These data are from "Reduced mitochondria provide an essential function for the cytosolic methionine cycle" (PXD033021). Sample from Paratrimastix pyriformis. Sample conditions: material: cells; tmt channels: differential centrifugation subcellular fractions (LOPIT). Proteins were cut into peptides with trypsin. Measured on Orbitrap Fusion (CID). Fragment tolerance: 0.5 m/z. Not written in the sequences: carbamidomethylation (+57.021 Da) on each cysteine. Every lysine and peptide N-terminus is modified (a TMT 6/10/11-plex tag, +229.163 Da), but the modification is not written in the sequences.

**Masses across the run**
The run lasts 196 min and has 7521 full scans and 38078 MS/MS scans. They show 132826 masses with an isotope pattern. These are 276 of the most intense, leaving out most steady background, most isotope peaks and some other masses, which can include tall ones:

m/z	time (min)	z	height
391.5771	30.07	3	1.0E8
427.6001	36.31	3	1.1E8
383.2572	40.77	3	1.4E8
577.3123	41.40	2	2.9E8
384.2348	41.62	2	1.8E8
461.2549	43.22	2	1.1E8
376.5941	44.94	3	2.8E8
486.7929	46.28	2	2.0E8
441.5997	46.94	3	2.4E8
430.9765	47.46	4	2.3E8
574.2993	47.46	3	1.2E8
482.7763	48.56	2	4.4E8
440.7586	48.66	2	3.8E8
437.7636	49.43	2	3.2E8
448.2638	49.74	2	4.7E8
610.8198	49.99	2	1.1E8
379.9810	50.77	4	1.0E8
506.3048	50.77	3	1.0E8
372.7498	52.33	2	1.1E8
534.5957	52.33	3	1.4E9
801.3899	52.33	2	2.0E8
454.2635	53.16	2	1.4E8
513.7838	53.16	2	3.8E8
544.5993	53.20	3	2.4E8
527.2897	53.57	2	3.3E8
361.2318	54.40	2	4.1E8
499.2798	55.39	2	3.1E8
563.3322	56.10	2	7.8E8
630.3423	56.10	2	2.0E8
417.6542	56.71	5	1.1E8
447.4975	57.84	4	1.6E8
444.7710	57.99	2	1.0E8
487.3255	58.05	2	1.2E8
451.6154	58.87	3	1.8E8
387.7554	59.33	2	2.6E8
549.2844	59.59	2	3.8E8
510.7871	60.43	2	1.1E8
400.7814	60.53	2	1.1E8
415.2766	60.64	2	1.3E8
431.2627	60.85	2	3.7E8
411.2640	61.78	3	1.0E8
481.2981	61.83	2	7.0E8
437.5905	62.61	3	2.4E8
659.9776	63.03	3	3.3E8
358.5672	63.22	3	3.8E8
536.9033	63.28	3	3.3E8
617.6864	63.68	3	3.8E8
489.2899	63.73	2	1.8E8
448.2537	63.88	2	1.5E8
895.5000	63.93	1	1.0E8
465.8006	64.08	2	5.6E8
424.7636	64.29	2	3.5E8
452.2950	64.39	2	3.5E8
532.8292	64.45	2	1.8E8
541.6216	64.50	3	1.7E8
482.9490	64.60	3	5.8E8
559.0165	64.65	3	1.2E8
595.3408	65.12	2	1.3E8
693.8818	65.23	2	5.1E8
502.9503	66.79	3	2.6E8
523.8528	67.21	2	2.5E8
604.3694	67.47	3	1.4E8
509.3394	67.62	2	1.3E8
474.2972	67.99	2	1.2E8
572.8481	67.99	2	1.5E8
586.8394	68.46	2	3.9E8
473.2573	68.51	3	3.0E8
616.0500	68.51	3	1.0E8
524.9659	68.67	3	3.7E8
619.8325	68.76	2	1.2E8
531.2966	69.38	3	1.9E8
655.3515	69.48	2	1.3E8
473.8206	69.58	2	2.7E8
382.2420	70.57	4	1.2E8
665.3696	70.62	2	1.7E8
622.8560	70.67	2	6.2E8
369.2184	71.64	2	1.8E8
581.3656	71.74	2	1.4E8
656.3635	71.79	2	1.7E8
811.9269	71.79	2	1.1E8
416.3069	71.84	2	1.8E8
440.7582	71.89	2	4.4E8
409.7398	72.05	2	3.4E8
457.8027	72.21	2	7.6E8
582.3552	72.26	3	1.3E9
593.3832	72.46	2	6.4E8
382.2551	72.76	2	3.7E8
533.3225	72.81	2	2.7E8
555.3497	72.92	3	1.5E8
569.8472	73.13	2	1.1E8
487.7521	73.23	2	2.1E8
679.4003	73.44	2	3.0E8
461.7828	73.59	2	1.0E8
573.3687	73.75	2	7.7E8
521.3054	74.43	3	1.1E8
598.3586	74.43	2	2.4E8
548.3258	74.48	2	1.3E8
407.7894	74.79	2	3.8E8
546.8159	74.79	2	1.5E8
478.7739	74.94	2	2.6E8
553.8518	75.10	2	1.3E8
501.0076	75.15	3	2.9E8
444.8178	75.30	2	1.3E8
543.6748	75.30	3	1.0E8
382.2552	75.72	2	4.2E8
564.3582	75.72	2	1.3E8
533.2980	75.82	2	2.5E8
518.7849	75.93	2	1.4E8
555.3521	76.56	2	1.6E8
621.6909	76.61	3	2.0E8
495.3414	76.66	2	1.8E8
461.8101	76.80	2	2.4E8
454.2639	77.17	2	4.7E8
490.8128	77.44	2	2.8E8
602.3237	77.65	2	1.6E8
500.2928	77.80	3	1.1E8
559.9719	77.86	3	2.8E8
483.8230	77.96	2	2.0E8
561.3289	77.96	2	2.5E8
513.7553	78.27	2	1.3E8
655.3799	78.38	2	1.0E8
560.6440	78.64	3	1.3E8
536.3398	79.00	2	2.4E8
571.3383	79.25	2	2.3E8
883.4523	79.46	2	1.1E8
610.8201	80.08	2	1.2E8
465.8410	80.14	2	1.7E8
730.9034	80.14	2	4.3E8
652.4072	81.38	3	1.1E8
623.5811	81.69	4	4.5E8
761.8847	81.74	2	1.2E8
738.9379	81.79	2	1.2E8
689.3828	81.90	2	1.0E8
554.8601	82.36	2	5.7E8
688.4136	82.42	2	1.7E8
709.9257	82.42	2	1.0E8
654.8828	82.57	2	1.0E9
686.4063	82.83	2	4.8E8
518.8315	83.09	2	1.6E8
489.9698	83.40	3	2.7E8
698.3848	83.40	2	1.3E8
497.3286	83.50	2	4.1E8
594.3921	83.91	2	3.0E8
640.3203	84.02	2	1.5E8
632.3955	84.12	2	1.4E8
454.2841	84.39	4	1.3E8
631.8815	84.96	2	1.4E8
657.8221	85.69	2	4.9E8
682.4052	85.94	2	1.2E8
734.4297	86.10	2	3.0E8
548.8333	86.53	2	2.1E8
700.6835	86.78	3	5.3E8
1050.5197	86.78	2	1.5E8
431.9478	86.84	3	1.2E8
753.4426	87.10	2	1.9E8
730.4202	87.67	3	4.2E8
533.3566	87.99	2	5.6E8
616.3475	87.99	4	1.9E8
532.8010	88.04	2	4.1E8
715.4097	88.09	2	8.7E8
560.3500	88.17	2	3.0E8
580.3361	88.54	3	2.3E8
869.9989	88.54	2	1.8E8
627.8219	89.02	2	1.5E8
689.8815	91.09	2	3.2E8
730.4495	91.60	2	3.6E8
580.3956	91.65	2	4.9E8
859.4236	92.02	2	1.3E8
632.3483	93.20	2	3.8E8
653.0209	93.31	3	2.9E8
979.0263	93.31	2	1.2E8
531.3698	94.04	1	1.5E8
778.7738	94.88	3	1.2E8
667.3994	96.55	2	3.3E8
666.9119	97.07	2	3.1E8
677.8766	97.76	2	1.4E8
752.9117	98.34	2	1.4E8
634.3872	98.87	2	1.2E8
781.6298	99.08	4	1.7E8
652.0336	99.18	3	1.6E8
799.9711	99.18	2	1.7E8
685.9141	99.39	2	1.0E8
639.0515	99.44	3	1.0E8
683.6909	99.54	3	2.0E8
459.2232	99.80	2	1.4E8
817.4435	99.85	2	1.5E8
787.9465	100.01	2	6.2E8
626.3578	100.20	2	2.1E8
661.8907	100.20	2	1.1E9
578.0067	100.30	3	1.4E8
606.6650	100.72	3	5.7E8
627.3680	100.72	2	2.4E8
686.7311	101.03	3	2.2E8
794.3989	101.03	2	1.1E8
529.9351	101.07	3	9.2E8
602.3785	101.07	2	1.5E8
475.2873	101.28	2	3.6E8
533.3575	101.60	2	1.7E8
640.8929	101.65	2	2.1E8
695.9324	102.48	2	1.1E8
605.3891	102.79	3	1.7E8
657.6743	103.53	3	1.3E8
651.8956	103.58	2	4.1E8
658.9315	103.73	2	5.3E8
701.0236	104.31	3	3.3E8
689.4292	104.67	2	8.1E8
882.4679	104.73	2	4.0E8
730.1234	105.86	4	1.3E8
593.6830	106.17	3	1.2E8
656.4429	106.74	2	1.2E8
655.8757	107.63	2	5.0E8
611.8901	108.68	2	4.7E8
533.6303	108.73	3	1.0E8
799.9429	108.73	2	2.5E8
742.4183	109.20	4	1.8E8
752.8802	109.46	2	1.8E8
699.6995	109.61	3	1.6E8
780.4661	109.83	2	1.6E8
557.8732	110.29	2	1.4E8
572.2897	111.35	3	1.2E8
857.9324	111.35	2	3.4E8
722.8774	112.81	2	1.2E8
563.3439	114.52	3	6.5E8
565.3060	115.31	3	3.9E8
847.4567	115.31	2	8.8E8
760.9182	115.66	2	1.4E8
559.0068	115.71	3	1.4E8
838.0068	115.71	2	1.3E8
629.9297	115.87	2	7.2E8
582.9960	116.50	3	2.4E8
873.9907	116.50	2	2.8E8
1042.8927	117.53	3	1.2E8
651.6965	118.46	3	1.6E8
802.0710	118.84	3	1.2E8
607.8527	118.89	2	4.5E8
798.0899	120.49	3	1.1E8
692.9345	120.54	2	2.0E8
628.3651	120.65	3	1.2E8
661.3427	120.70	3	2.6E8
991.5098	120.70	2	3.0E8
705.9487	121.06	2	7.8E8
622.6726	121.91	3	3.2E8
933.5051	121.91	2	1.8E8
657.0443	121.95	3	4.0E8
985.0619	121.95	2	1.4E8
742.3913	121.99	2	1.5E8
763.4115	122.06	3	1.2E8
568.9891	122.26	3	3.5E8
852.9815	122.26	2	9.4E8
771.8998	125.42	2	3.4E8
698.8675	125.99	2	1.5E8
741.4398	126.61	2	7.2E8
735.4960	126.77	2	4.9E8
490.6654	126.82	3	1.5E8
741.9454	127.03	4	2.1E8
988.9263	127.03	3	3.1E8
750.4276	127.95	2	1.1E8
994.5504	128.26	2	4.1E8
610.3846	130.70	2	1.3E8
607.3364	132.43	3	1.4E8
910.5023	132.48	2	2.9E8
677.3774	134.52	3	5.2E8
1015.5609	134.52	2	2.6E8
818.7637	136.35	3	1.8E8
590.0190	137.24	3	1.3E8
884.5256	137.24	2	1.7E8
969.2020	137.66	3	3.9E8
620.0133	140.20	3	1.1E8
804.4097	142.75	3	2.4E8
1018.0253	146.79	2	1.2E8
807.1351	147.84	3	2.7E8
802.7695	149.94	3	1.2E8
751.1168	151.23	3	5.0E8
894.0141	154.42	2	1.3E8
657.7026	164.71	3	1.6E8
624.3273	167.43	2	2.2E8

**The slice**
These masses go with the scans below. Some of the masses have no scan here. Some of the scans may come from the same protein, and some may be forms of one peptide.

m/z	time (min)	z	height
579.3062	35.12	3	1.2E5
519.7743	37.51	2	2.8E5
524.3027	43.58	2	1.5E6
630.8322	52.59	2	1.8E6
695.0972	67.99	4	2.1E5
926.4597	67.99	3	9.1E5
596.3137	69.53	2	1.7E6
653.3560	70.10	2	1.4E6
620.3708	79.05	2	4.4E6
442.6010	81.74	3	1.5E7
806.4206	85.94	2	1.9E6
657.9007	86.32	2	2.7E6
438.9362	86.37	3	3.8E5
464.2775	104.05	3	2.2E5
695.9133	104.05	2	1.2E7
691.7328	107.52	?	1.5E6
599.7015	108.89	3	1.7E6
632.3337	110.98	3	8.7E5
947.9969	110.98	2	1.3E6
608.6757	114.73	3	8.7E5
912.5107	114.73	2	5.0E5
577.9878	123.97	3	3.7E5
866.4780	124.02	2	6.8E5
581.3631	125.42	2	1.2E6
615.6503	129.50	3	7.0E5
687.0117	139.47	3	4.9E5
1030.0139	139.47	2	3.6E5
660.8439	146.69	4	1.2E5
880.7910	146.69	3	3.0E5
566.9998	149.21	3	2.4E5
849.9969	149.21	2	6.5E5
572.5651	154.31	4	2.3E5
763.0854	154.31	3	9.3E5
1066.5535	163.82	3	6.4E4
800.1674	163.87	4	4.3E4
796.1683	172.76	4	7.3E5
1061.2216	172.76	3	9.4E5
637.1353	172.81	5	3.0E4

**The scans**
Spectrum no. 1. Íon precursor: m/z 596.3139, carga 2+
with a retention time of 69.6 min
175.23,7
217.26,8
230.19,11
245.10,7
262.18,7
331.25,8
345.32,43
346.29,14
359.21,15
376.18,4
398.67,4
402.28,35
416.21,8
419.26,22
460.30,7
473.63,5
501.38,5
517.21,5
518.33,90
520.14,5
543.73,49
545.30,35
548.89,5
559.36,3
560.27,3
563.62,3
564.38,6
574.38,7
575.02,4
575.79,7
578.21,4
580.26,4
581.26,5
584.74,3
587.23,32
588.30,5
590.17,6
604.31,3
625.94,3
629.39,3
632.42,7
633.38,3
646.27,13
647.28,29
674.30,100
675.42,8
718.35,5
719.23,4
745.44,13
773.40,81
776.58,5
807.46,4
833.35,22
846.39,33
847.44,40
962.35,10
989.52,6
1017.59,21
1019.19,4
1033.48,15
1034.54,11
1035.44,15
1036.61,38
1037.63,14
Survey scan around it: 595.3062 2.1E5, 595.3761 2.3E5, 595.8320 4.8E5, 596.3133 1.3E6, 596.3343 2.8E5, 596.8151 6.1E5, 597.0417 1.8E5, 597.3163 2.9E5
Peptide call: EGEEVPFR
Confidence in the match: good
Protein: Dynein heavy chain, cytoplasmic (PAPYR_1884, A0ABQ8UVI2)
Peaks accounted for: 175.23 is y1; 419.26 is y3; 518.33 is y4; 647.28 is y5; 833.35 is y7; 359.21 is b1; 416.21 is b2; 545.30 is b3; 674.30 is b4; 773.40 is b5; 1017.59 is b7; 402.28 is y3-NH3; 501.38 is y4-NH3; 629.39 is y5-H2O; 331.25 is a1; 517.21 is a3; 745.44 is a5; 989.52 is a7; 587.23 is precursor-H2O^2+; 675.42 is b4 13C

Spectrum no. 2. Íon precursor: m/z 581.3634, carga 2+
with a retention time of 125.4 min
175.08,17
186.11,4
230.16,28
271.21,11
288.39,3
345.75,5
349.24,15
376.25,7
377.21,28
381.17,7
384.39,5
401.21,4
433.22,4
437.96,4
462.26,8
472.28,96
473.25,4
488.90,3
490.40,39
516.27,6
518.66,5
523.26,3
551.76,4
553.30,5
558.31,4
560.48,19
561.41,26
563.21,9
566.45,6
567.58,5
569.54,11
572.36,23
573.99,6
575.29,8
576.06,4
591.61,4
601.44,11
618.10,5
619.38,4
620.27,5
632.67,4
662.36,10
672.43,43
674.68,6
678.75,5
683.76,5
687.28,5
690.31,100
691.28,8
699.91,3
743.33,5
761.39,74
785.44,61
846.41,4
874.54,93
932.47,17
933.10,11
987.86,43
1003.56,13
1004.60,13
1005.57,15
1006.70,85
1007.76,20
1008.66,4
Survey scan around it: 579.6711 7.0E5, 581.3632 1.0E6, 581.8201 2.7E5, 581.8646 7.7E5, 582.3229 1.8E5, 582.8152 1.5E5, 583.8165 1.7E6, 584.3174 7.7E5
Peptide call: FLAEALLR
Confidence in the match: firm
Protein: Dynein heavy chain, cytoplasmic (PAPYR_1884, A0ABQ8UVI2)
Peaks accounted for: 175.08 is y1; 401.21 is y3; 472.28 is y4; 601.44 is y5; 672.43 is y6; 785.44 is y7; 377.21 is b1; 490.40 is b2; 561.41 is b3; 690.31 is b4; 761.39 is b5; 874.54 is b6; 271.21 is y2-NH3; 743.33 is b5-H2O; 349.24 is a1; 462.26 is a2; 662.36 is a4; 572.36 is precursor-H2O^2+; 691.28 is b4 13C

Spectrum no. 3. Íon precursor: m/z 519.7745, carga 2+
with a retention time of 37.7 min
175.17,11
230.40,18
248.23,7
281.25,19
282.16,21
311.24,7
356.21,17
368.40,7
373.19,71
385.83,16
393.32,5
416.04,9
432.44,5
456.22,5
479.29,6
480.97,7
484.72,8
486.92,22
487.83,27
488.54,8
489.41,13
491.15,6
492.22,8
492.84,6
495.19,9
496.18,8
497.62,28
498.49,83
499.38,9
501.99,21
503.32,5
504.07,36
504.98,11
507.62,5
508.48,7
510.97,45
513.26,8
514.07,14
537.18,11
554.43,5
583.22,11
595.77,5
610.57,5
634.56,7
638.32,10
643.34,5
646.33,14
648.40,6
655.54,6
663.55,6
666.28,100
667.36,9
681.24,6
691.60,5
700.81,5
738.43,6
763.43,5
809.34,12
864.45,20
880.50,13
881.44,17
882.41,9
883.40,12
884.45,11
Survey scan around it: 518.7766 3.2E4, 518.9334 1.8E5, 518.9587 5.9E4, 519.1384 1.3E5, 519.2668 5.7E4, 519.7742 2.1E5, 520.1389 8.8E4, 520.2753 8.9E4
Peptide call: YGSEPTR
Confidence in the match: tentative
Protein: Nuclear pore complex protein (PAPYR_5333, A0ABQ8UJ38), if the peptide is right
Peaks accounted for: 175.17 is y1; 373.19 is y3; 646.33 is y6; 393.32 is b1; 537.18 is b3; 666.28 is b4; 763.43 is b5; 864.45 is b6; 356.21 is y3-NH3; 648.40 is b4-H2O; 638.32 is a4; 510.97 is precursor-H2O^2+; 667.36 is b4 13C

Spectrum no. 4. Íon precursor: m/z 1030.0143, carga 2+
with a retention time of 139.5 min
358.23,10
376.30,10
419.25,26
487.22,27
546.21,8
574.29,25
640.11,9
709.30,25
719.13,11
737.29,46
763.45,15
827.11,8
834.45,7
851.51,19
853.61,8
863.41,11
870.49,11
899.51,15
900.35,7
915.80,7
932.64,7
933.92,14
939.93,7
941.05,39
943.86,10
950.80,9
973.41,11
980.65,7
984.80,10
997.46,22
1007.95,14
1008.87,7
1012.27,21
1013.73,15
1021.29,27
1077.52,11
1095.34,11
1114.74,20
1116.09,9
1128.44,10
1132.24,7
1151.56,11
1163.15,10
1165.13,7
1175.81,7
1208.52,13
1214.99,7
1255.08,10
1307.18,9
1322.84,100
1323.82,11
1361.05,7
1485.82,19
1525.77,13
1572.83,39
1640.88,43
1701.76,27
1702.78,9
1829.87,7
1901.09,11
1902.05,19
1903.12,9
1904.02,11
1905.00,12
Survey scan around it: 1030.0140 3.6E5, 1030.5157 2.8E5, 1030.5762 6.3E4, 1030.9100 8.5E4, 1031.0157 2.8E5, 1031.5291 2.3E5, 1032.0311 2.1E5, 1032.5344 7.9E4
Peptide call: QESYPCTIAFVDMLR
Confidence in the match: firm
Protein: Nuclear pore complex protein (PAPYR_5333, A0ABQ8UJ38)
Peaks accounted for: 419.25 is y3; 851.51 is y7; 1322.84 is y11; 1485.82 is y12; 1572.83 is y13; 1701.76 is y14; 358.23 is b1; 487.22 is b2; 574.29 is b3; 737.29 is b4; 1095.34 is b7; 1208.52 is b8; 1525.77 is b11; 1640.88 is b12; 763.45 is y6-NH3; 1077.52 is b7-H2O; 546.21 is a3; 709.30 is a4; 1021.29 is precursor-H2O^2+; 1323.82 is y11 13C; 1702.78 is y14 13C

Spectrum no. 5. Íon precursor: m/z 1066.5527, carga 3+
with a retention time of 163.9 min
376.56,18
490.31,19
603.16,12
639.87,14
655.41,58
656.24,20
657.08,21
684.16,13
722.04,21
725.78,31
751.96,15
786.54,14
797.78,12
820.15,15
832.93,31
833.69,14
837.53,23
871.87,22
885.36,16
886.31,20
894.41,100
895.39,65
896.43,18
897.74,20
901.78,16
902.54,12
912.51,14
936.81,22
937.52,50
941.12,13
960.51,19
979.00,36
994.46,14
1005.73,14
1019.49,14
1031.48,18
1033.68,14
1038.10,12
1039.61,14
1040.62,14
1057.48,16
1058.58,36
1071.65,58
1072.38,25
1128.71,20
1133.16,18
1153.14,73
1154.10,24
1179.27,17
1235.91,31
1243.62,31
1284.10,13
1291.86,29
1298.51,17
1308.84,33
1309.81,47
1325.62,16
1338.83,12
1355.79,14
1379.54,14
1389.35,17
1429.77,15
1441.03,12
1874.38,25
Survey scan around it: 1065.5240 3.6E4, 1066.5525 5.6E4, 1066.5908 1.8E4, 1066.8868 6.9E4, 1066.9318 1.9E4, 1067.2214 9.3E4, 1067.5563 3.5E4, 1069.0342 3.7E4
Peptide call: M(ox)ILPSNALLLEEEAWNAYPNFCK
Confidence in the match: good
Protein: Dynein heavy chain, cytoplasmic (PAPYR_1884, A0ABQ8UVI2)
Peaks accounted for: 894.41 is y5; 1057.48 is y6; 1128.71 is y7; 1298.51 is y20^2+; 490.31 is b2; 1441.03 is b11; 885.36 is b14^2+; 979.00 is b15^2+; 1039.61 is y6-H2O; 895.39 is y5 13C

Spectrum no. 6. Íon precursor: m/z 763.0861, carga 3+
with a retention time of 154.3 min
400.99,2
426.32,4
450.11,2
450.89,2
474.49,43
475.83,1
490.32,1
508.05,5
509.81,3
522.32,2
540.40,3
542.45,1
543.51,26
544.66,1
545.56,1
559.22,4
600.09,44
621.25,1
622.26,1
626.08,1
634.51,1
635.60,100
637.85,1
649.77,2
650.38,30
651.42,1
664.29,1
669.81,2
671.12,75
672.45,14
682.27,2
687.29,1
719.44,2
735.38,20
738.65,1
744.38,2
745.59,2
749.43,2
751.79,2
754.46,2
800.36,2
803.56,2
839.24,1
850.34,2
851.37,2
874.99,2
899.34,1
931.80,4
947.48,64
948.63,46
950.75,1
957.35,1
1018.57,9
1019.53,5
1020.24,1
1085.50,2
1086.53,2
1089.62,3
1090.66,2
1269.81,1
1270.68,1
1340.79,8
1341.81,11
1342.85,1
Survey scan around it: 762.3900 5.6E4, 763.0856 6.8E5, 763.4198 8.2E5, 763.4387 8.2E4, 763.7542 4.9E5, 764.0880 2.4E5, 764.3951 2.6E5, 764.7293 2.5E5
Peptide call: EWAALVDALAAPPAAAGGPPGR
Confidence in the match: firm
Protein: Dynein heavy chain, cytoplasmic (PAPYR_1884, A0ABQ8UVI2)
Peaks accounted for: 426.32 is y4; 540.40 is y6; 682.27 is y8; 947.48 is y11; 474.49 is y11^2+; 1018.57 is y12; 509.81 is y12^2+; 1089.62 is y13; 800.36 is b5; 1085.50 is b8; 543.51 is b8^2+; 600.09 is b9^2+; 635.60 is b10^2+; 1340.79 is b11; 671.12 is b11^2+; 803.56 is b14^2+; 931.80 is b18^2+; 735.38 is y9-H2O or y17-H2O^2+; 948.63 is y11 13C; 1019.53 is y12 13C; 1090.66 is y13 13C

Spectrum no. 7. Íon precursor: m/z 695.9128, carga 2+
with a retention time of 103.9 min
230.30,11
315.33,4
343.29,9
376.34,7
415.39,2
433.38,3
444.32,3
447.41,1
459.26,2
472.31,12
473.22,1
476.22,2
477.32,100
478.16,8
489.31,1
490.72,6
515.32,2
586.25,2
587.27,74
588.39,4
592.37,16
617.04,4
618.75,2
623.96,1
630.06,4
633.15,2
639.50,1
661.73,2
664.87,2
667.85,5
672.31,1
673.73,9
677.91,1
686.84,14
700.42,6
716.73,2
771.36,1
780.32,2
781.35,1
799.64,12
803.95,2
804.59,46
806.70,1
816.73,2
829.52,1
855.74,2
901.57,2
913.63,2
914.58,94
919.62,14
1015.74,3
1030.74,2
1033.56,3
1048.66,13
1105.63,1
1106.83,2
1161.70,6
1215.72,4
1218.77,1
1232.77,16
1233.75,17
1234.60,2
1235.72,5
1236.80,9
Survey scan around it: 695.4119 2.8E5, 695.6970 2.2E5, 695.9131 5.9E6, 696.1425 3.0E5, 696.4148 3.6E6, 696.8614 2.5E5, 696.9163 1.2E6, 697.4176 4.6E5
Peptide call: LEDIVDTK
Confidence in the match: firm
Protein: Uncharacterized protein (PAPYR_5771, A0ABQ8ULI2)
Peaks accounted for: 376.34 is y1; 477.32 is y2; 592.37 is y3; 804.59 is y5; 919.62 is y6; 1048.66 is y7; 343.29 is b1; 472.31 is b2; 587.27 is b3; 700.42 is b4; 799.64 is b5; 914.58 is b6; 1015.74 is b7; 459.26 is y2-H2O; 1030.74 is y7-H2O; 315.33 is a1; 444.32 is a2; 686.84 is precursor-H2O^2+; 473.22 is b2 13C; 478.16 is y2 13C; 588.39 is b3 13C

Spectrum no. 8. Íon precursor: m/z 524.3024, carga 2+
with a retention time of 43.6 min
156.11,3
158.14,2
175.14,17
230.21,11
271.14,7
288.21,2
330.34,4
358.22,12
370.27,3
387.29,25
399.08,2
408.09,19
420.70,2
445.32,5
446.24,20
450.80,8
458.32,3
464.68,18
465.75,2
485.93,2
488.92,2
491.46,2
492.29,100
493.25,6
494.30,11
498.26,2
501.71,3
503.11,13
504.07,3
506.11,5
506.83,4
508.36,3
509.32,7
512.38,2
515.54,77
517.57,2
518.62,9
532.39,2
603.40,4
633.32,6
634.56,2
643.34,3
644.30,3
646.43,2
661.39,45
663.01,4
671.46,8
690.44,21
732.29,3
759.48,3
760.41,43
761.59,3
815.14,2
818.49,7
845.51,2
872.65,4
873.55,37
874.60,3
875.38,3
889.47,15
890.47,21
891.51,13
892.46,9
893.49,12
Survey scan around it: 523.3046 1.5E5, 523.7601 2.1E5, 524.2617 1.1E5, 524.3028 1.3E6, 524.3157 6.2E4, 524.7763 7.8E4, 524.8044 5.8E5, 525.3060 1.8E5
Peptide call: QSSEVLR
Confidence in the match: good
Protein: Nuclear pore complex protein (PAPYR_5333, A0ABQ8UJ38)
Peaks accounted for: 175.14 is y1; 288.21 is y2; 387.29 is y3; 603.40 is y5; 690.44 is y6; 358.22 is b1; 445.32 is b2; 532.39 is b3; 661.39 is b4; 760.41 is b5; 873.55 is b6; 158.14 is y1-NH3; 271.14 is y2-NH3; 370.27 is y3-NH3; 498.26 is y4-H2O; 643.34 is b4-H2O; 330.34 is a1; 633.32 is a4; 515.54 is precursor-H2O^2+; 761.59 is b5 13C; 874.60 is b6 13C

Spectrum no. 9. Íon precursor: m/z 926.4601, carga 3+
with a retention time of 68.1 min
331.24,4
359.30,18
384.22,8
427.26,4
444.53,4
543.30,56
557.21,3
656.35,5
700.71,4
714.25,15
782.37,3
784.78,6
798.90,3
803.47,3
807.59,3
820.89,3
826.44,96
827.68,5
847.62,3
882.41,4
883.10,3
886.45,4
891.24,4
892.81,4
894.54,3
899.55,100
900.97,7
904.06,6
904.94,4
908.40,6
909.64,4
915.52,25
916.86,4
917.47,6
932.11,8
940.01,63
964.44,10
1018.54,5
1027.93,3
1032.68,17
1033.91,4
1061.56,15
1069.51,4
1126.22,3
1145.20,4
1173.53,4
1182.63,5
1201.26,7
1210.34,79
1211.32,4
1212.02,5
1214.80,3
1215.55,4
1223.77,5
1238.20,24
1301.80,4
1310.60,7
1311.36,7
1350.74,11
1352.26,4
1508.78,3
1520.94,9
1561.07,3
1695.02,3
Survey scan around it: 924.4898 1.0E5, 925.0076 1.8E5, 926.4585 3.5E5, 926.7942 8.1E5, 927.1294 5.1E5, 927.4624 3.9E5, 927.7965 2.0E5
Peptide call: EPAEGSDSLVGRPAPADGGAPGAGEQR
Confidence in the match: firm
Protein: Nuclear pore complex protein (PAPYR_5333, A0ABQ8UJ38)
Peaks accounted for: 899.55 is y10; 1182.63 is y13; 1350.74 is y15; 932.11 is y20^2+; 1061.56 is y23^2+; 1126.22 is y24^2+; 1210.34 is y26^2+; 359.30 is b1; 656.35 is b4; 915.52 is b7; 1214.80 is b10; 940.01 is b17^2+; 1032.68 is b20^2+; 1145.20 is b23^2+; 1238.20 is b25^2+; 331.24 is a1; 543.30 is y12^2+ or y5-NH3; 714.25 is b12^2+ or y7

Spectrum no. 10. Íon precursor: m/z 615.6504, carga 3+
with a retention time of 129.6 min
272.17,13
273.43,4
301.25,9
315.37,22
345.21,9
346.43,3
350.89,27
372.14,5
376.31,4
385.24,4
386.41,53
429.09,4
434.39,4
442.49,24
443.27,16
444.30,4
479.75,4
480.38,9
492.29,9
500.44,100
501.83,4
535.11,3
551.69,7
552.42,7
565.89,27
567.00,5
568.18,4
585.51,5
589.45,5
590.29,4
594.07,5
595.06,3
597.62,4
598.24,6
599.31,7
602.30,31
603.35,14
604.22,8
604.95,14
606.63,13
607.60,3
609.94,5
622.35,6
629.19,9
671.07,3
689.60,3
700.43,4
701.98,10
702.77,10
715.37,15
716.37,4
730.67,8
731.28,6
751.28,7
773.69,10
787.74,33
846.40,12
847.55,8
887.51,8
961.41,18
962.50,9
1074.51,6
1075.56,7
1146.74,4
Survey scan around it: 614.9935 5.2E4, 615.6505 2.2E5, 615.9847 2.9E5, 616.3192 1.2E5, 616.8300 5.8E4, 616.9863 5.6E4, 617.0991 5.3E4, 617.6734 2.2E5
Peptide call: DFHAALDMICGLPR
Confidence in the match: firm
Protein: Dynein heavy chain, cytoplasmic (PAPYR_1884, A0ABQ8UVI2)
Peaks accounted for: 272.17 is y2; 385.24 is y3; 602.30 is y5; 715.37 is y6; 846.40 is y7; 961.41 is y8; 1074.51 is y9; 345.21 is b1; 492.29 is b2; 629.19 is b3; 315.37 is b3^2+; 700.43 is b4; 350.89 is b4^2+; 386.41 is b5^2+; 500.44 is b7^2+; 565.89 is b8^2+; 622.35 is b9^2+; 702.77 is b10^2+; 787.74 is b12^2+; 603.35 is y5 13C; 716.37 is y6 13C; 847.55 is y7 13C; 962.50 is y8 13C

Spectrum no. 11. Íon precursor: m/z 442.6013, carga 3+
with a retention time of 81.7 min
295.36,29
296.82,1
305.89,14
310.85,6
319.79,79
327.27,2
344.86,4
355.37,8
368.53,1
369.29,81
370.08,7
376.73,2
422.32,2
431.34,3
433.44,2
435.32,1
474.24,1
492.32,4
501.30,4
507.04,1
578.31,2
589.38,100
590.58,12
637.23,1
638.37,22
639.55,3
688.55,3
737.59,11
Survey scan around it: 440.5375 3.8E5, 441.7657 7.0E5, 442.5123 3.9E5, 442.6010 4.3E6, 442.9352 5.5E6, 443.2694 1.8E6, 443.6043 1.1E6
Peptide call: LASHVPGFIR
Confidence in the match: firm
Protein: Dynein heavy chain, cytoplasmic (PAPYR_1884, A0ABQ8UVI2)
Peaks accounted for: 589.38 is y5; 295.36 is y5^2+; 688.55 is y6; 344.86 is y6^2+; 501.30 is b3; 638.37 is b4; 319.79 is b4^2+; 737.59 is b5; 369.29 is b5^2+; 639.55 is b4 13C

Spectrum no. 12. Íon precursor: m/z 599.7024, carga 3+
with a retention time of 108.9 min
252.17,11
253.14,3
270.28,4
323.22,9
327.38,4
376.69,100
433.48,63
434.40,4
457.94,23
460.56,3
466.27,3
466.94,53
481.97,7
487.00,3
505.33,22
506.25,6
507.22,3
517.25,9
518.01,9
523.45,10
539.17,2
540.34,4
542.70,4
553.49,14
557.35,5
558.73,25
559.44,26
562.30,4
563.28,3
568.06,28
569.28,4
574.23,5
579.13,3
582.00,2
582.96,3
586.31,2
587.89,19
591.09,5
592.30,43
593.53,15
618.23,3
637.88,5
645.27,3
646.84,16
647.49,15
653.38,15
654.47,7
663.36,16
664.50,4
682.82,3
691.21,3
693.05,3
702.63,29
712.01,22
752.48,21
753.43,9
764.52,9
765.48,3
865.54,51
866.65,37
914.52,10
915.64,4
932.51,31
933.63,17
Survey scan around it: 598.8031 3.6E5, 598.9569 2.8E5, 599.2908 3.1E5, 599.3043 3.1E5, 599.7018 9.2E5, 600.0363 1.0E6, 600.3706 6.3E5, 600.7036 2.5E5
Peptide call: APAALVLPATASEK
Confidence in the match: firm
Protein: Dynein heavy chain, cytoplasmic (PAPYR_1884, A0ABQ8UVI2)
Peaks accounted for: 505.33 is y2; 592.30 is y3; 663.36 is y4; 764.52 is y5; 932.51 is y7; 466.94 is y7^2+; 523.45 is y8^2+; 540.34 is b4; 653.38 is b5; 752.48 is b6; 376.69 is b6^2+; 865.54 is b7; 433.48 is b7^2+; 481.97 is b8^2+; 517.25 is b9^2+; 568.06 is b10^2+; 646.84 is b12^2+; 914.52 is y7-H2O; 457.94 is y7-H2O^2+; 637.88 is b12-H2O^2+; 702.63 is b13-H2O^2+; 506.25 is y2 13C; 654.47 is b5 13C; 664.50 is y4 13C; 753.43 is b6 13C; 765.48 is y5 13C; 915.64 is y7-H2O 13C; 933.63 is y7 13C

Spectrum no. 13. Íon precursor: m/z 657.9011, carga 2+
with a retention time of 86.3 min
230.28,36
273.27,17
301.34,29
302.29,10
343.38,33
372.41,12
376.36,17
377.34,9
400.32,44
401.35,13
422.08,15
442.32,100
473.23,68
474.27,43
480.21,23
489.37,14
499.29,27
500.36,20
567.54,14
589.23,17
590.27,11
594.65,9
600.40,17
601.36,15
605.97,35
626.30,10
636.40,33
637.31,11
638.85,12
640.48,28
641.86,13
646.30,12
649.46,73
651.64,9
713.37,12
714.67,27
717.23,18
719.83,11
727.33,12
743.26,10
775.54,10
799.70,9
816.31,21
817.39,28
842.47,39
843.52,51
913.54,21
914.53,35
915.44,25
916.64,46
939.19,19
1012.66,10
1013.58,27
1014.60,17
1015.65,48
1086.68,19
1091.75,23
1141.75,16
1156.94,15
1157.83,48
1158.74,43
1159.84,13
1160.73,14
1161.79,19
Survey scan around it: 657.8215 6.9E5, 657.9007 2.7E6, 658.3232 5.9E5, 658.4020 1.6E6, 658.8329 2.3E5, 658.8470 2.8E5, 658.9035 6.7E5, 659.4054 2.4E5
Peptide call: AVVTLEAVQR
Confidence in the match: firm
Protein: Multidrug resistance-associated protein (PAPYR_10096, A0ABQ8UDV7)
Peaks accounted for: 473.23 is y4; 816.31 is y7; 915.44 is y8; 400.32 is b2; 499.29 is b3; 600.40 is b4; 713.37 is b5; 842.47 is b6; 913.54 is b7; 1012.66 is b8; 401.35 is b2 13C

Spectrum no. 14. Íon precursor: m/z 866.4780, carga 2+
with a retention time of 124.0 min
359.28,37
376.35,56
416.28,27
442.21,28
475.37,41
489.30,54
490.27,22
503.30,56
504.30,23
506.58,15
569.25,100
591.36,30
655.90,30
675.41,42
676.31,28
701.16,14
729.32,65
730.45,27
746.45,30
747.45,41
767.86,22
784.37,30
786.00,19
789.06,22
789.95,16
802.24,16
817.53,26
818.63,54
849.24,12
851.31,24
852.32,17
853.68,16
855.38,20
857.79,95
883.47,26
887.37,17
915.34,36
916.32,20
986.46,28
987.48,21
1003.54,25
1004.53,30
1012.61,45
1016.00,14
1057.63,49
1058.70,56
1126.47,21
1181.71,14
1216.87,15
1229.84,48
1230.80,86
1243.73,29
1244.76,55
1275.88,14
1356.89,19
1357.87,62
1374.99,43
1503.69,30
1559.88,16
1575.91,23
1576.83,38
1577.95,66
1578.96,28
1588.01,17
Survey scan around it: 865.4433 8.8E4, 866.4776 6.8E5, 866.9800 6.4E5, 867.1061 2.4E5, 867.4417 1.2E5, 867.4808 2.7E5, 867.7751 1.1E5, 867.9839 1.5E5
Peptide call: EGSPEWAAWIK
Confidence in the match: firm
Protein: Dynein heavy chain, cytoplasmic (PAPYR_1884, A0ABQ8UVI2)
Peaks accounted for: 376.35 is y1; 489.30 is y2; 675.41 is y3; 746.45 is y4; 817.53 is y5; 1003.54 is y6; 1229.84 is y8; 359.28 is b1; 416.28 is b2; 503.30 is b3; 729.32 is b5; 915.34 is b6; 986.46 is b7; 1057.63 is b8; 1243.73 is b9; 475.37 is a3; 1356.89 is b10 or y10-NH3; 857.79 is precursor-H2O^2+; 490.27 is y2 13C; 504.30 is b3 13C; 730.45 is b5 13C; 916.32 is b6 13C; 987.48 is b7 13C

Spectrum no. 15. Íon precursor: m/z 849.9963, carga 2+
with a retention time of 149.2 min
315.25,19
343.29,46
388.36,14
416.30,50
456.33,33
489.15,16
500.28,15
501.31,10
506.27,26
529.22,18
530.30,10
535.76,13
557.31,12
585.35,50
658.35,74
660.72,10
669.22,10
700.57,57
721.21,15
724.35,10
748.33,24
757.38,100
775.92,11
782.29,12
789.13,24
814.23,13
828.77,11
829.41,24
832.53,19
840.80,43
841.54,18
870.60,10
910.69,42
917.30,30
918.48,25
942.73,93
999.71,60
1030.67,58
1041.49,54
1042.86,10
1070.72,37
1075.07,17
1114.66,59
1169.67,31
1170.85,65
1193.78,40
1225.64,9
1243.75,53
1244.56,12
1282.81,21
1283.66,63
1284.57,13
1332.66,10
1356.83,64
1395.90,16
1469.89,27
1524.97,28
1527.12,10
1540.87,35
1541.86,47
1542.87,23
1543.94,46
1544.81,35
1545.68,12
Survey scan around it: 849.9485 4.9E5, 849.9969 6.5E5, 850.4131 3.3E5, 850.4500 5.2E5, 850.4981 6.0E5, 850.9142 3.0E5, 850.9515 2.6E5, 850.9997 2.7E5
Peptide call: LIEGDLEAVLLER
Confidence in the match: firm
Protein: Dynein heavy chain, cytoplasmic (PAPYR_1884, A0ABQ8UVI2)
Peaks accounted for: 700.57 is y6; 829.41 is y7; 942.73 is y8; 1114.66 is y10; 1243.75 is y11; 1356.83 is y12; 343.29 is b1; 456.33 is b2; 585.35 is b3; 757.38 is b5; 870.60 is b6; 999.71 is b7; 1070.72 is b8; 1169.67 is b9; 1282.81 is b10; 1395.90 is b11; 1524.97 is b12; 1225.64 is y11-H2O; 315.25 is a1; 557.31 is a3; 840.80 is precursor-H2O^2+; 1244.56 is y11 13C

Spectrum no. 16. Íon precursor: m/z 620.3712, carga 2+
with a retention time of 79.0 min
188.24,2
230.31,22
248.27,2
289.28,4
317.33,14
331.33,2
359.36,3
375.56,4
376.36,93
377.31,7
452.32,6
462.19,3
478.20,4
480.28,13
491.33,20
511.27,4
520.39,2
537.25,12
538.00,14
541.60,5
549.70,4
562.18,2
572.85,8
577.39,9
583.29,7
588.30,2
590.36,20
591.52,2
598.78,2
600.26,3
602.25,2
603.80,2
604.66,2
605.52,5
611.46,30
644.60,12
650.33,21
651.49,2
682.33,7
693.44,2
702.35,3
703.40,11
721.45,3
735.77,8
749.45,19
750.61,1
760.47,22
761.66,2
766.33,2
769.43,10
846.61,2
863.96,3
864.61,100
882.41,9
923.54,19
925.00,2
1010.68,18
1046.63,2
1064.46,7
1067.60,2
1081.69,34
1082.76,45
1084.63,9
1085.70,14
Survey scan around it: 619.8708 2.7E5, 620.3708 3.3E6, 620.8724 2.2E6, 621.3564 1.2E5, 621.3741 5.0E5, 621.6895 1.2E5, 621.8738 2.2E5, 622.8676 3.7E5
Peptide call: SYGLVDK
Confidence in the match: firm
Protein: Multidrug resistance-associated protein (PAPYR_10096, A0ABQ8UDV7)
Peaks accounted for: 376.36 is y1; 491.33 is y2; 590.36 is y3; 703.40 is y4; 760.47 is y5; 923.54 is y6; 317.33 is b1; 480.28 is b2; 537.25 is b3; 650.33 is b4; 749.45 is b5; 864.61 is b6; 289.28 is a1; 452.32 is a2; 721.45 is a5; 611.46 is precursor-H2O^2+; 377.31 is y1 13C; 591.52 is y3 13C; 651.49 is b4 13C; 750.61 is b5 13C; 761.66 is y5 13C

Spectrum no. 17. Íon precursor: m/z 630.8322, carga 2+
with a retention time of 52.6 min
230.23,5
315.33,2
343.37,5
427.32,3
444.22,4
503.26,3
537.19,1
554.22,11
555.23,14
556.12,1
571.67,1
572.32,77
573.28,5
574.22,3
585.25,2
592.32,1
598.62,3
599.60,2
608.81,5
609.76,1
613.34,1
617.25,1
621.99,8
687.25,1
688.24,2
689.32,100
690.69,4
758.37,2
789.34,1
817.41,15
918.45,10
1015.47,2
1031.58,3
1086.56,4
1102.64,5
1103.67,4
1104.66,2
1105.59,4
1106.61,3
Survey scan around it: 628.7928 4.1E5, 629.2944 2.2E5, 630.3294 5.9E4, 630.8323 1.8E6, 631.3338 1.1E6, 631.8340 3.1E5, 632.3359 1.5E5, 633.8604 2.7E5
Peptide call: LCADQPTAR
Confidence in the match: firm
Protein: Nuclear pore complex protein (PAPYR_5333, A0ABQ8UJ38)
Peaks accounted for: 444.22 is y4; 572.32 is y5; 918.45 is y8; 343.37 is b1; 503.26 is b2; 689.32 is b4; 817.41 is b5; 1015.47 is b7; 1086.56 is b8; 427.32 is y4-NH3; 554.22 is y5-H2O; 555.23 is y5-NH3; 315.33 is a1; 621.99 is precursor-H2O^2+; 556.12 is y5-NH3 13C; 573.28 is y5 13C

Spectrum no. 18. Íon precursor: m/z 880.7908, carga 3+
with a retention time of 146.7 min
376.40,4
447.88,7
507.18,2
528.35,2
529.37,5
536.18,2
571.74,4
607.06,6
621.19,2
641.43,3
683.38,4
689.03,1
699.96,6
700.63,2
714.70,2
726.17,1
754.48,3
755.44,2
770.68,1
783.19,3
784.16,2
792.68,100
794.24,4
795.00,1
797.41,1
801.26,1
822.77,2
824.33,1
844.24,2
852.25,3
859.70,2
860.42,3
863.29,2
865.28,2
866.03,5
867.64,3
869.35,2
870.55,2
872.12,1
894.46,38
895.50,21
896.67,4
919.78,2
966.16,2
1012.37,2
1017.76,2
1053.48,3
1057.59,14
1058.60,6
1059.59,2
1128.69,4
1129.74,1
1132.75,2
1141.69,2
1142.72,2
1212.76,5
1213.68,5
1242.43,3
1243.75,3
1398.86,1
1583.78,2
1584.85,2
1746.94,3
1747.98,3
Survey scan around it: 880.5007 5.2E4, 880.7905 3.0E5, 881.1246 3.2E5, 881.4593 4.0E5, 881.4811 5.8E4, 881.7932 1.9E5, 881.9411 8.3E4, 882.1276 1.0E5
Against scan 5, this peptide measures about 557.29 Da lighter. Recurring here: that scan's y5, y6 and y7. Moved by the same mass, divided by the ion's charge: scan 5's b14^2+ to 607.06 (b9^2+ here), b15^2+ to 699.96 (b10^2+ here).
Peptide call: NALLLEEEAWNAYPNFCK
Confidence in the match: firm
Protein: Dynein heavy chain, cytoplasmic (PAPYR_1884, A0ABQ8UVI2)
Peaks accounted for: 376.40 is y1; 683.38 is y3; 797.41 is y4; 894.46 is y5; 447.88 is y5^2+; 1057.59 is y6; 529.37 is y6^2+; 1128.69 is y7; 528.35 is b3; 641.43 is b4; 754.48 is b5; 1141.69 is b8; 1212.76 is b9; 607.06 is b9^2+; 1398.86 is b10; 699.96 is b10^2+; 792.68 is b12^2+; 1746.94 is b13; 895.50 is y5 13C; 1058.60 is y6 13C; 1129.74 is y7 13C; 1747.98 is b13 13C

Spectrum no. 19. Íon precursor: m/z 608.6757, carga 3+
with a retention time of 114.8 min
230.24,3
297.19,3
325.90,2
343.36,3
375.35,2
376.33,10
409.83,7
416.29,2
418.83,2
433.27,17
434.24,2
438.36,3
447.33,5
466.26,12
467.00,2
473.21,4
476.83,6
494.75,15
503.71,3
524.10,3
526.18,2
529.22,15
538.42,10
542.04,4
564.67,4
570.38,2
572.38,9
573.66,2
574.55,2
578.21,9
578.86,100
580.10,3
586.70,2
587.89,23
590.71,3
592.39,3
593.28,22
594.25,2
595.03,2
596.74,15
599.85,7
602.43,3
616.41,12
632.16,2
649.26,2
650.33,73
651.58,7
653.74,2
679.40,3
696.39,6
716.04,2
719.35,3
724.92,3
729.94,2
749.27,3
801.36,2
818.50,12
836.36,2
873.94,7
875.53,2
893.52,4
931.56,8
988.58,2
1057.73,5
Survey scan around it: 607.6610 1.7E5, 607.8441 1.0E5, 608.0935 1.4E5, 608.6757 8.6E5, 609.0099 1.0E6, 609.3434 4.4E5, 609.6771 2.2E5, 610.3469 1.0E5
Peptide call: GSLTMVIGSVGCGK
Confidence in the match: firm
Protein: Multidrug resistance-associated protein (PAPYR_10096, A0ABQ8UDV7)
Peaks accounted for: 376.33 is y1; 433.27 is y2; 593.28 is y3; 297.19 is y3^2+; 650.33 is y4; 375.35 is y5^2+; 836.36 is y6; 418.83 is y6^2+; 893.52 is y7; 447.33 is y7^2+; 503.71 is y8^2+; 719.35 is b5; 818.50 is b6; 931.56 is b7; 466.26 is b7^2+; 988.58 is b8; 538.42 is b9^2+; 587.89 is b10^2+; 616.41 is b11^2+; 696.39 is b12^2+; 724.92 is b13^2+; 529.22 is b9-H2O^2+; 578.86 is b10-H2O^2+; 494.75 is b8^2+ or y8-H2O^2+; 434.24 is y2 13C; 594.25 is y3 13C

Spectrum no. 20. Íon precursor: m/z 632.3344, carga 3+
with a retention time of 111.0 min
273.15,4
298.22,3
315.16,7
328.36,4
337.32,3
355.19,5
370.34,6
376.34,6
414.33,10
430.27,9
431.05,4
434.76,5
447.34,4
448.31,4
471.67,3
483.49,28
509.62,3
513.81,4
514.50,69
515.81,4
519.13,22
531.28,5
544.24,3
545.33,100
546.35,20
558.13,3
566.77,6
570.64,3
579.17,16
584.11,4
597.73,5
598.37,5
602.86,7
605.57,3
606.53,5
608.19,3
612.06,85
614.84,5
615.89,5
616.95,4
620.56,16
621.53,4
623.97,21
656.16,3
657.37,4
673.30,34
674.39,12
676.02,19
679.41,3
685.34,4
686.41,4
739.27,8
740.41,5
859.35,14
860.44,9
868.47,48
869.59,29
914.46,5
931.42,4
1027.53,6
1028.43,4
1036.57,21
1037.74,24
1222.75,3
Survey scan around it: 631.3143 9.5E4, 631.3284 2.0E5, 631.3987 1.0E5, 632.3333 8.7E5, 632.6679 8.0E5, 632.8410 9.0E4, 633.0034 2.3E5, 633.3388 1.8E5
Peptide call: ALPLDEPAWQPSGER
Confidence in the match: firm
Protein: Dynein heavy chain, cytoplasmic (PAPYR_1884, A0ABQ8UVI2)
Peaks accounted for: 545.33 is y5; 673.30 is y6; 859.35 is y7; 1027.53 is y9; 514.50 is y9^2+; 579.17 is y10^2+; 414.33 is b2; 868.47 is b6; 483.49 is b7^2+; 1036.57 is b8; 519.13 is b8^2+; 1222.75 is b9; 612.06 is b9^2+; 676.02 is b10^2+; 430.27 is y7^2+ or y4-H2O; 546.35 is y5 13C; 674.39 is y6 13C; 860.44 is y7 13C; 869.59 is b6 13C; 1028.43 is y9 13C

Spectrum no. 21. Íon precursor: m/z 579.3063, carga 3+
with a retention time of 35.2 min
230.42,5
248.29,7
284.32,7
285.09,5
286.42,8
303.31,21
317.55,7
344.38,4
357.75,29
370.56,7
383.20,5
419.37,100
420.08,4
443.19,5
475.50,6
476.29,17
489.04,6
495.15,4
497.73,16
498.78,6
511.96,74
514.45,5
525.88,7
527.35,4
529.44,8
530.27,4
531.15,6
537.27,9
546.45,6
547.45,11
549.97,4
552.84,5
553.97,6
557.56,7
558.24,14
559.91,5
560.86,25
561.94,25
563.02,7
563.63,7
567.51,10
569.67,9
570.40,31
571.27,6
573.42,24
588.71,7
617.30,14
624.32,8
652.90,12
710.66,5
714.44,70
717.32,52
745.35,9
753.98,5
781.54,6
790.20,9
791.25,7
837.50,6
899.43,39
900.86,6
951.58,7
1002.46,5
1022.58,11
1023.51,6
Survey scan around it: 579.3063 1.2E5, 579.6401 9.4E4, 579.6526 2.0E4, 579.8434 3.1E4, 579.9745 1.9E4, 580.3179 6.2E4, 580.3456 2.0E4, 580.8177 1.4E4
Against scan 9, the neutral mass is about 1041.46 Da lighter. Recurring here: that scan's y10. Moved by the same mass, divided by the ion's charge: that scan's b17^2+ to 419.37 (b6^2+ here), b20^2+ to 511.96 (b9^2+ here), b23^2+ to 624.32 (b12^2+ here), b25^2+ to 717.32 (b14^2+ here).
Peptide call: RPAPADGGAPGAGEQR
Confidence in the match: firm
Protein: Nuclear pore complex protein (PAPYR_5333, A0ABQ8UJ38)
Peaks accounted for: 303.31 is y2; 617.30 is y6; 714.44 is y7; 357.75 is y7^2+; 899.43 is y10; 837.50 is b6; 419.37 is b6^2+; 951.58 is b8; 476.29 is b8^2+; 1022.58 is b9; 511.96 is b9^2+; 624.32 is b12^2+; 652.90 is b13^2+; 717.32 is b14^2+; 781.54 is b15^2+; 537.27 is b3-NH3; 573.42 is precursor-H2O^3+; 1023.51 is b9 13C

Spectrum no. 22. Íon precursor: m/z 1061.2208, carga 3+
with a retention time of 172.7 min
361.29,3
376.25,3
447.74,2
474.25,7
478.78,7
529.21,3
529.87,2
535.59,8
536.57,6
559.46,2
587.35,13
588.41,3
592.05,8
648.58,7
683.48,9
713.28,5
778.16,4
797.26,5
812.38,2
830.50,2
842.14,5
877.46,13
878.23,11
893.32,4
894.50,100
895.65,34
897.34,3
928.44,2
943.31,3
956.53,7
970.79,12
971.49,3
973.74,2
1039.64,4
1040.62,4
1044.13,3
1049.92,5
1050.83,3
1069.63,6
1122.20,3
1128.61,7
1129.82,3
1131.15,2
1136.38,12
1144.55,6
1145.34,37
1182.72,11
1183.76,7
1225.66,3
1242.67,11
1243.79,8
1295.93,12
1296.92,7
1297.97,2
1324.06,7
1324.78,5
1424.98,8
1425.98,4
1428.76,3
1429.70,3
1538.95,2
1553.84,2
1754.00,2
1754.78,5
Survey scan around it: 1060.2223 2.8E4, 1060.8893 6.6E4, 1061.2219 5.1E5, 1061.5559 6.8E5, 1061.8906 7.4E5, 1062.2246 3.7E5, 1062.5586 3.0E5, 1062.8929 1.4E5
Relative to scan 5, the neutral mass is about 16.00 Da lighter. Shared peaks include that scan's y5 and y7. Moved by the same mass, divided by the ion's charge: that scan's b2 to 474.25, b11 to 1424.98, b15^2+ to 970.79.
Peptide call: MILPSNALLLEEEAWNAYPNFCK
Confidence in the match: firm
Protein: Dynein heavy chain, cytoplasmic (PAPYR_1884, A0ABQ8UVI2)
Peaks accounted for: 376.25 is y1; 683.48 is y3; 894.50 is y5; 447.74 is y5^2+; 1128.61 is y7; 1242.67 is y8; 1428.76 is y9; 361.29 is b1; 474.25 is b2; 587.35 is b3; 956.53 is b7; 1069.63 is b8; 535.59 is b8^2+; 1182.72 is b9; 1295.93 is b10; 1424.98 is b11; 1553.84 is b12; 842.14 is b13^2+; 1754.00 is b14; 970.79 is b15^2+; 1144.55 is b18^2+; 1039.64 is y6-H2O; 1040.62 is y6-NH3; 1225.66 is y8-NH3; 559.46 is a3; 877.46 is y5-NH3 or b14^2+; 588.41 is b3 13C; 895.65 is y5 13C; 1183.76 is b9 13C; 1243.79 is y8 13C; 1296.92 is b10 13C; 1425.98 is b11 13C; 1429.70 is y9 13C

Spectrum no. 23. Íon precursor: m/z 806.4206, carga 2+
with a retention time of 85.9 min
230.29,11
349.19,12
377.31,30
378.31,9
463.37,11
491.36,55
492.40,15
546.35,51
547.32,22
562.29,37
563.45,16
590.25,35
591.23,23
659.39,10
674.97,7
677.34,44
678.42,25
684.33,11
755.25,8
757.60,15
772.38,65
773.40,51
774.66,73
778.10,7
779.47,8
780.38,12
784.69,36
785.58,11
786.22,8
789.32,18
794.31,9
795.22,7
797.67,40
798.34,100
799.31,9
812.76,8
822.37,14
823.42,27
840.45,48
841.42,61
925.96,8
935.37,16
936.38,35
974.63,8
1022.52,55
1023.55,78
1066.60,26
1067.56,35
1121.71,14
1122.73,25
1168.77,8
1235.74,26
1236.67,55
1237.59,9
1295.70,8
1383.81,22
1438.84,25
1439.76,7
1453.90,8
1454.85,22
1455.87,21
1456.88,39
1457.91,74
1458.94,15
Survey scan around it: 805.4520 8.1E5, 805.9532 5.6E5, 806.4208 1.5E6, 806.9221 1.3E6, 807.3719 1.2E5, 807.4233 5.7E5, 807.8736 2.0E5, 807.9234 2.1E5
Peptide call: FNVSYPETQAAR
Confidence in the match: firm
Protein: Dynein heavy chain, cytoplasmic (PAPYR_1884, A0ABQ8UVI2)
Peaks accounted for: 546.35 is y5; 772.38 is y7; 935.37 is y8; 1022.52 is y9; 1121.71 is y10; 1235.74 is y11; 377.31 is b1; 491.36 is b2; 590.25 is b3; 677.34 is b4; 840.45 is b5; 1066.60 is b7; 1295.70 is b9; 659.39 is b4-H2O; 822.37 is b5-H2O; 823.42 is b5-NH3; 349.19 is a1; 463.37 is a2; 562.29 is a3; 797.67 is precursor-H2O^2+; 378.31 is b1 13C; 492.40 is b2 13C; 547.32 is y5 13C; 678.42 is b4 13C

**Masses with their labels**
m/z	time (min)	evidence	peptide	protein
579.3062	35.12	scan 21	RPAPADGGAPGAGEQR	Nuclear pore complex protein (A0ABQ8UJ38)
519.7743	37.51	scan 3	YGSEPTR (uncertain)	Nuclear pore complex protein (A0ABQ8UJ38), if the peptide is right
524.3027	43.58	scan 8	QSSEVLR	Nuclear pore complex protein (A0ABQ8UJ38)
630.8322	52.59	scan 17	LCADQPTAR	Nuclear pore complex protein (A0ABQ8UJ38)
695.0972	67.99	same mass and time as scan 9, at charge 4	EPAEGSDSLVGRPAPADGGAPGAGEQR	Nuclear pore complex protein (A0ABQ8UJ38)
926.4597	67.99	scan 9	EPAEGSDSLVGRPAPADGGAPGAGEQR	Nuclear pore complex protein (A0ABQ8UJ38)
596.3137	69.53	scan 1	EGEEVPFR	Dynein heavy chain, cytoplasmic (A0ABQ8UVI2)
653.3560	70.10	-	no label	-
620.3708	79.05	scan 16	SYGLVDK	Multidrug resistance-associated protein (A0ABQ8UDV7)
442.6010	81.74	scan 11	LASHVPGFIR	Dynein heavy chain, cytoplasmic (A0ABQ8UVI2)
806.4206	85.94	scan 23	FNVSYPETQAAR	Dynein heavy chain, cytoplasmic (A0ABQ8UVI2)
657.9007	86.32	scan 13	AVVTLEAVQR	Multidrug resistance-associated protein (A0ABQ8UDV7)
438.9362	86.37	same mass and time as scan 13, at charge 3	AVVTLEAVQR	Multidrug resistance-associated protein (A0ABQ8UDV7)
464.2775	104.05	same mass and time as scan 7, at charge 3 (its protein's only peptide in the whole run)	LEDIVDTK	Uncharacterized protein (A0ABQ8ULI2) (rests on one peptide)
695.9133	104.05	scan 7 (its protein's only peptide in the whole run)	LEDIVDTK	Uncharacterized protein (A0ABQ8ULI2) (rests on one peptide)
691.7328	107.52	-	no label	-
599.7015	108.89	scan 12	APAALVLPATASEK	Dynein heavy chain, cytoplasmic (A0ABQ8UVI2)
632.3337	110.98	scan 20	ALPLDEPAWQPSGER	Dynein heavy chain, cytoplasmic (A0ABQ8UVI2)
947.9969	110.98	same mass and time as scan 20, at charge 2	ALPLDEPAWQPSGER	Dynein heavy chain, cytoplasmic (A0ABQ8UVI2)
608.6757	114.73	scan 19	GSLTMVIGSVGCGK	Multidrug resistance-associated protein (A0ABQ8UDV7)
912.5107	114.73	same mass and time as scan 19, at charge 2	GSLTMVIGSVGCGK	Multidrug resistance-associated protein (A0ABQ8UDV7)
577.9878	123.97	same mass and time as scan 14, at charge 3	EGSPEWAAWIK	Dynein heavy chain, cytoplasmic (A0ABQ8UVI2)
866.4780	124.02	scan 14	EGSPEWAAWIK	Dynein heavy chain, cytoplasmic (A0ABQ8UVI2)
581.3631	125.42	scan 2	FLAEALLR	Dynein heavy chain, cytoplasmic (A0ABQ8UVI2)
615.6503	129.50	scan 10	DFHAALDMICGLPR	Dynein heavy chain, cytoplasmic (A0ABQ8UVI2)
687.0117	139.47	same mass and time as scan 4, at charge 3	QESYPCTIAFVDMLR	Nuclear pore complex protein (A0ABQ8UJ38)
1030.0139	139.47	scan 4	QESYPCTIAFVDMLR	Nuclear pore complex protein (A0ABQ8UJ38)
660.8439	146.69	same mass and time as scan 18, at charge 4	NALLLEEEAWNAYPNFCK	Dynein heavy chain, cytoplasmic (A0ABQ8UVI2)
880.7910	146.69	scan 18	NALLLEEEAWNAYPNFCK	Dynein heavy chain, cytoplasmic (A0ABQ8UVI2)
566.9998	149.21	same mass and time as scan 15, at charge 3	LIEGDLEAVLLER	Dynein heavy chain, cytoplasmic (A0ABQ8UVI2)
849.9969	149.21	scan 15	LIEGDLEAVLLER	Dynein heavy chain, cytoplasmic (A0ABQ8UVI2)
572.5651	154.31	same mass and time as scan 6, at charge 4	EWAALVDALAAPPAAAGGPPGR	Dynein heavy chain, cytoplasmic (A0ABQ8UVI2)
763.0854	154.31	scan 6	EWAALVDALAAPPAAAGGPPGR	Dynein heavy chain, cytoplasmic (A0ABQ8UVI2)
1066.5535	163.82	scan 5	M(ox)ILPSNALLLEEEAWNAYPNFCK	Dynein heavy chain, cytoplasmic (A0ABQ8UVI2)
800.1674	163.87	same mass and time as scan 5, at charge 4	M(ox)ILPSNALLLEEEAWNAYPNFCK	Dynein heavy chain, cytoplasmic (A0ABQ8UVI2)
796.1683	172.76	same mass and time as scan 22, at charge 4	MILPSNALLLEEEAWNAYPNFCK	Dynein heavy chain, cytoplasmic (A0ABQ8UVI2)
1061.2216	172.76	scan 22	MILPSNALLLEEEAWNAYPNFCK	Dynein heavy chain, cytoplasmic (A0ABQ8UVI2)
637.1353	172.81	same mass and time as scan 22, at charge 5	MILPSNALLLEEEAWNAYPNFCK	Dynein heavy chain, cytoplasmic (A0ABQ8UVI2)

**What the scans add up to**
- Scans 1, 2, 5, 6, 10, 11, 12, 14, 15, 18, 20, 22 and 23: 12 peptides of Dynein heavy chain, cytoplasmic (PAPYR_1884, A0ABQ8UVI2). These scans cover residues 323-330, 543-554, 676-689, 820-832, 933-946, 1649-1656, 2362-2376, 4016-4026, 4492-4513 and 4873-4905 of its 5169 residues.
- Scans 4, 8, 9, 17 and 21: 5 peptides of Nuclear pore complex protein (PAPYR_5333, A0ABQ8UJ38). These scans cover residues 324-338, 854-862, 922-948 and 1137-1143 of its 1685 residues. Scan 3 may belong here too.
- Scans 13, 16 and 19: 3 peptides of Multidrug resistance-associated protein (PAPYR_10096, A0ABQ8UDV7). These scans cover residues 599-608, 635-648 and 1210-1216 of its 1640 residues.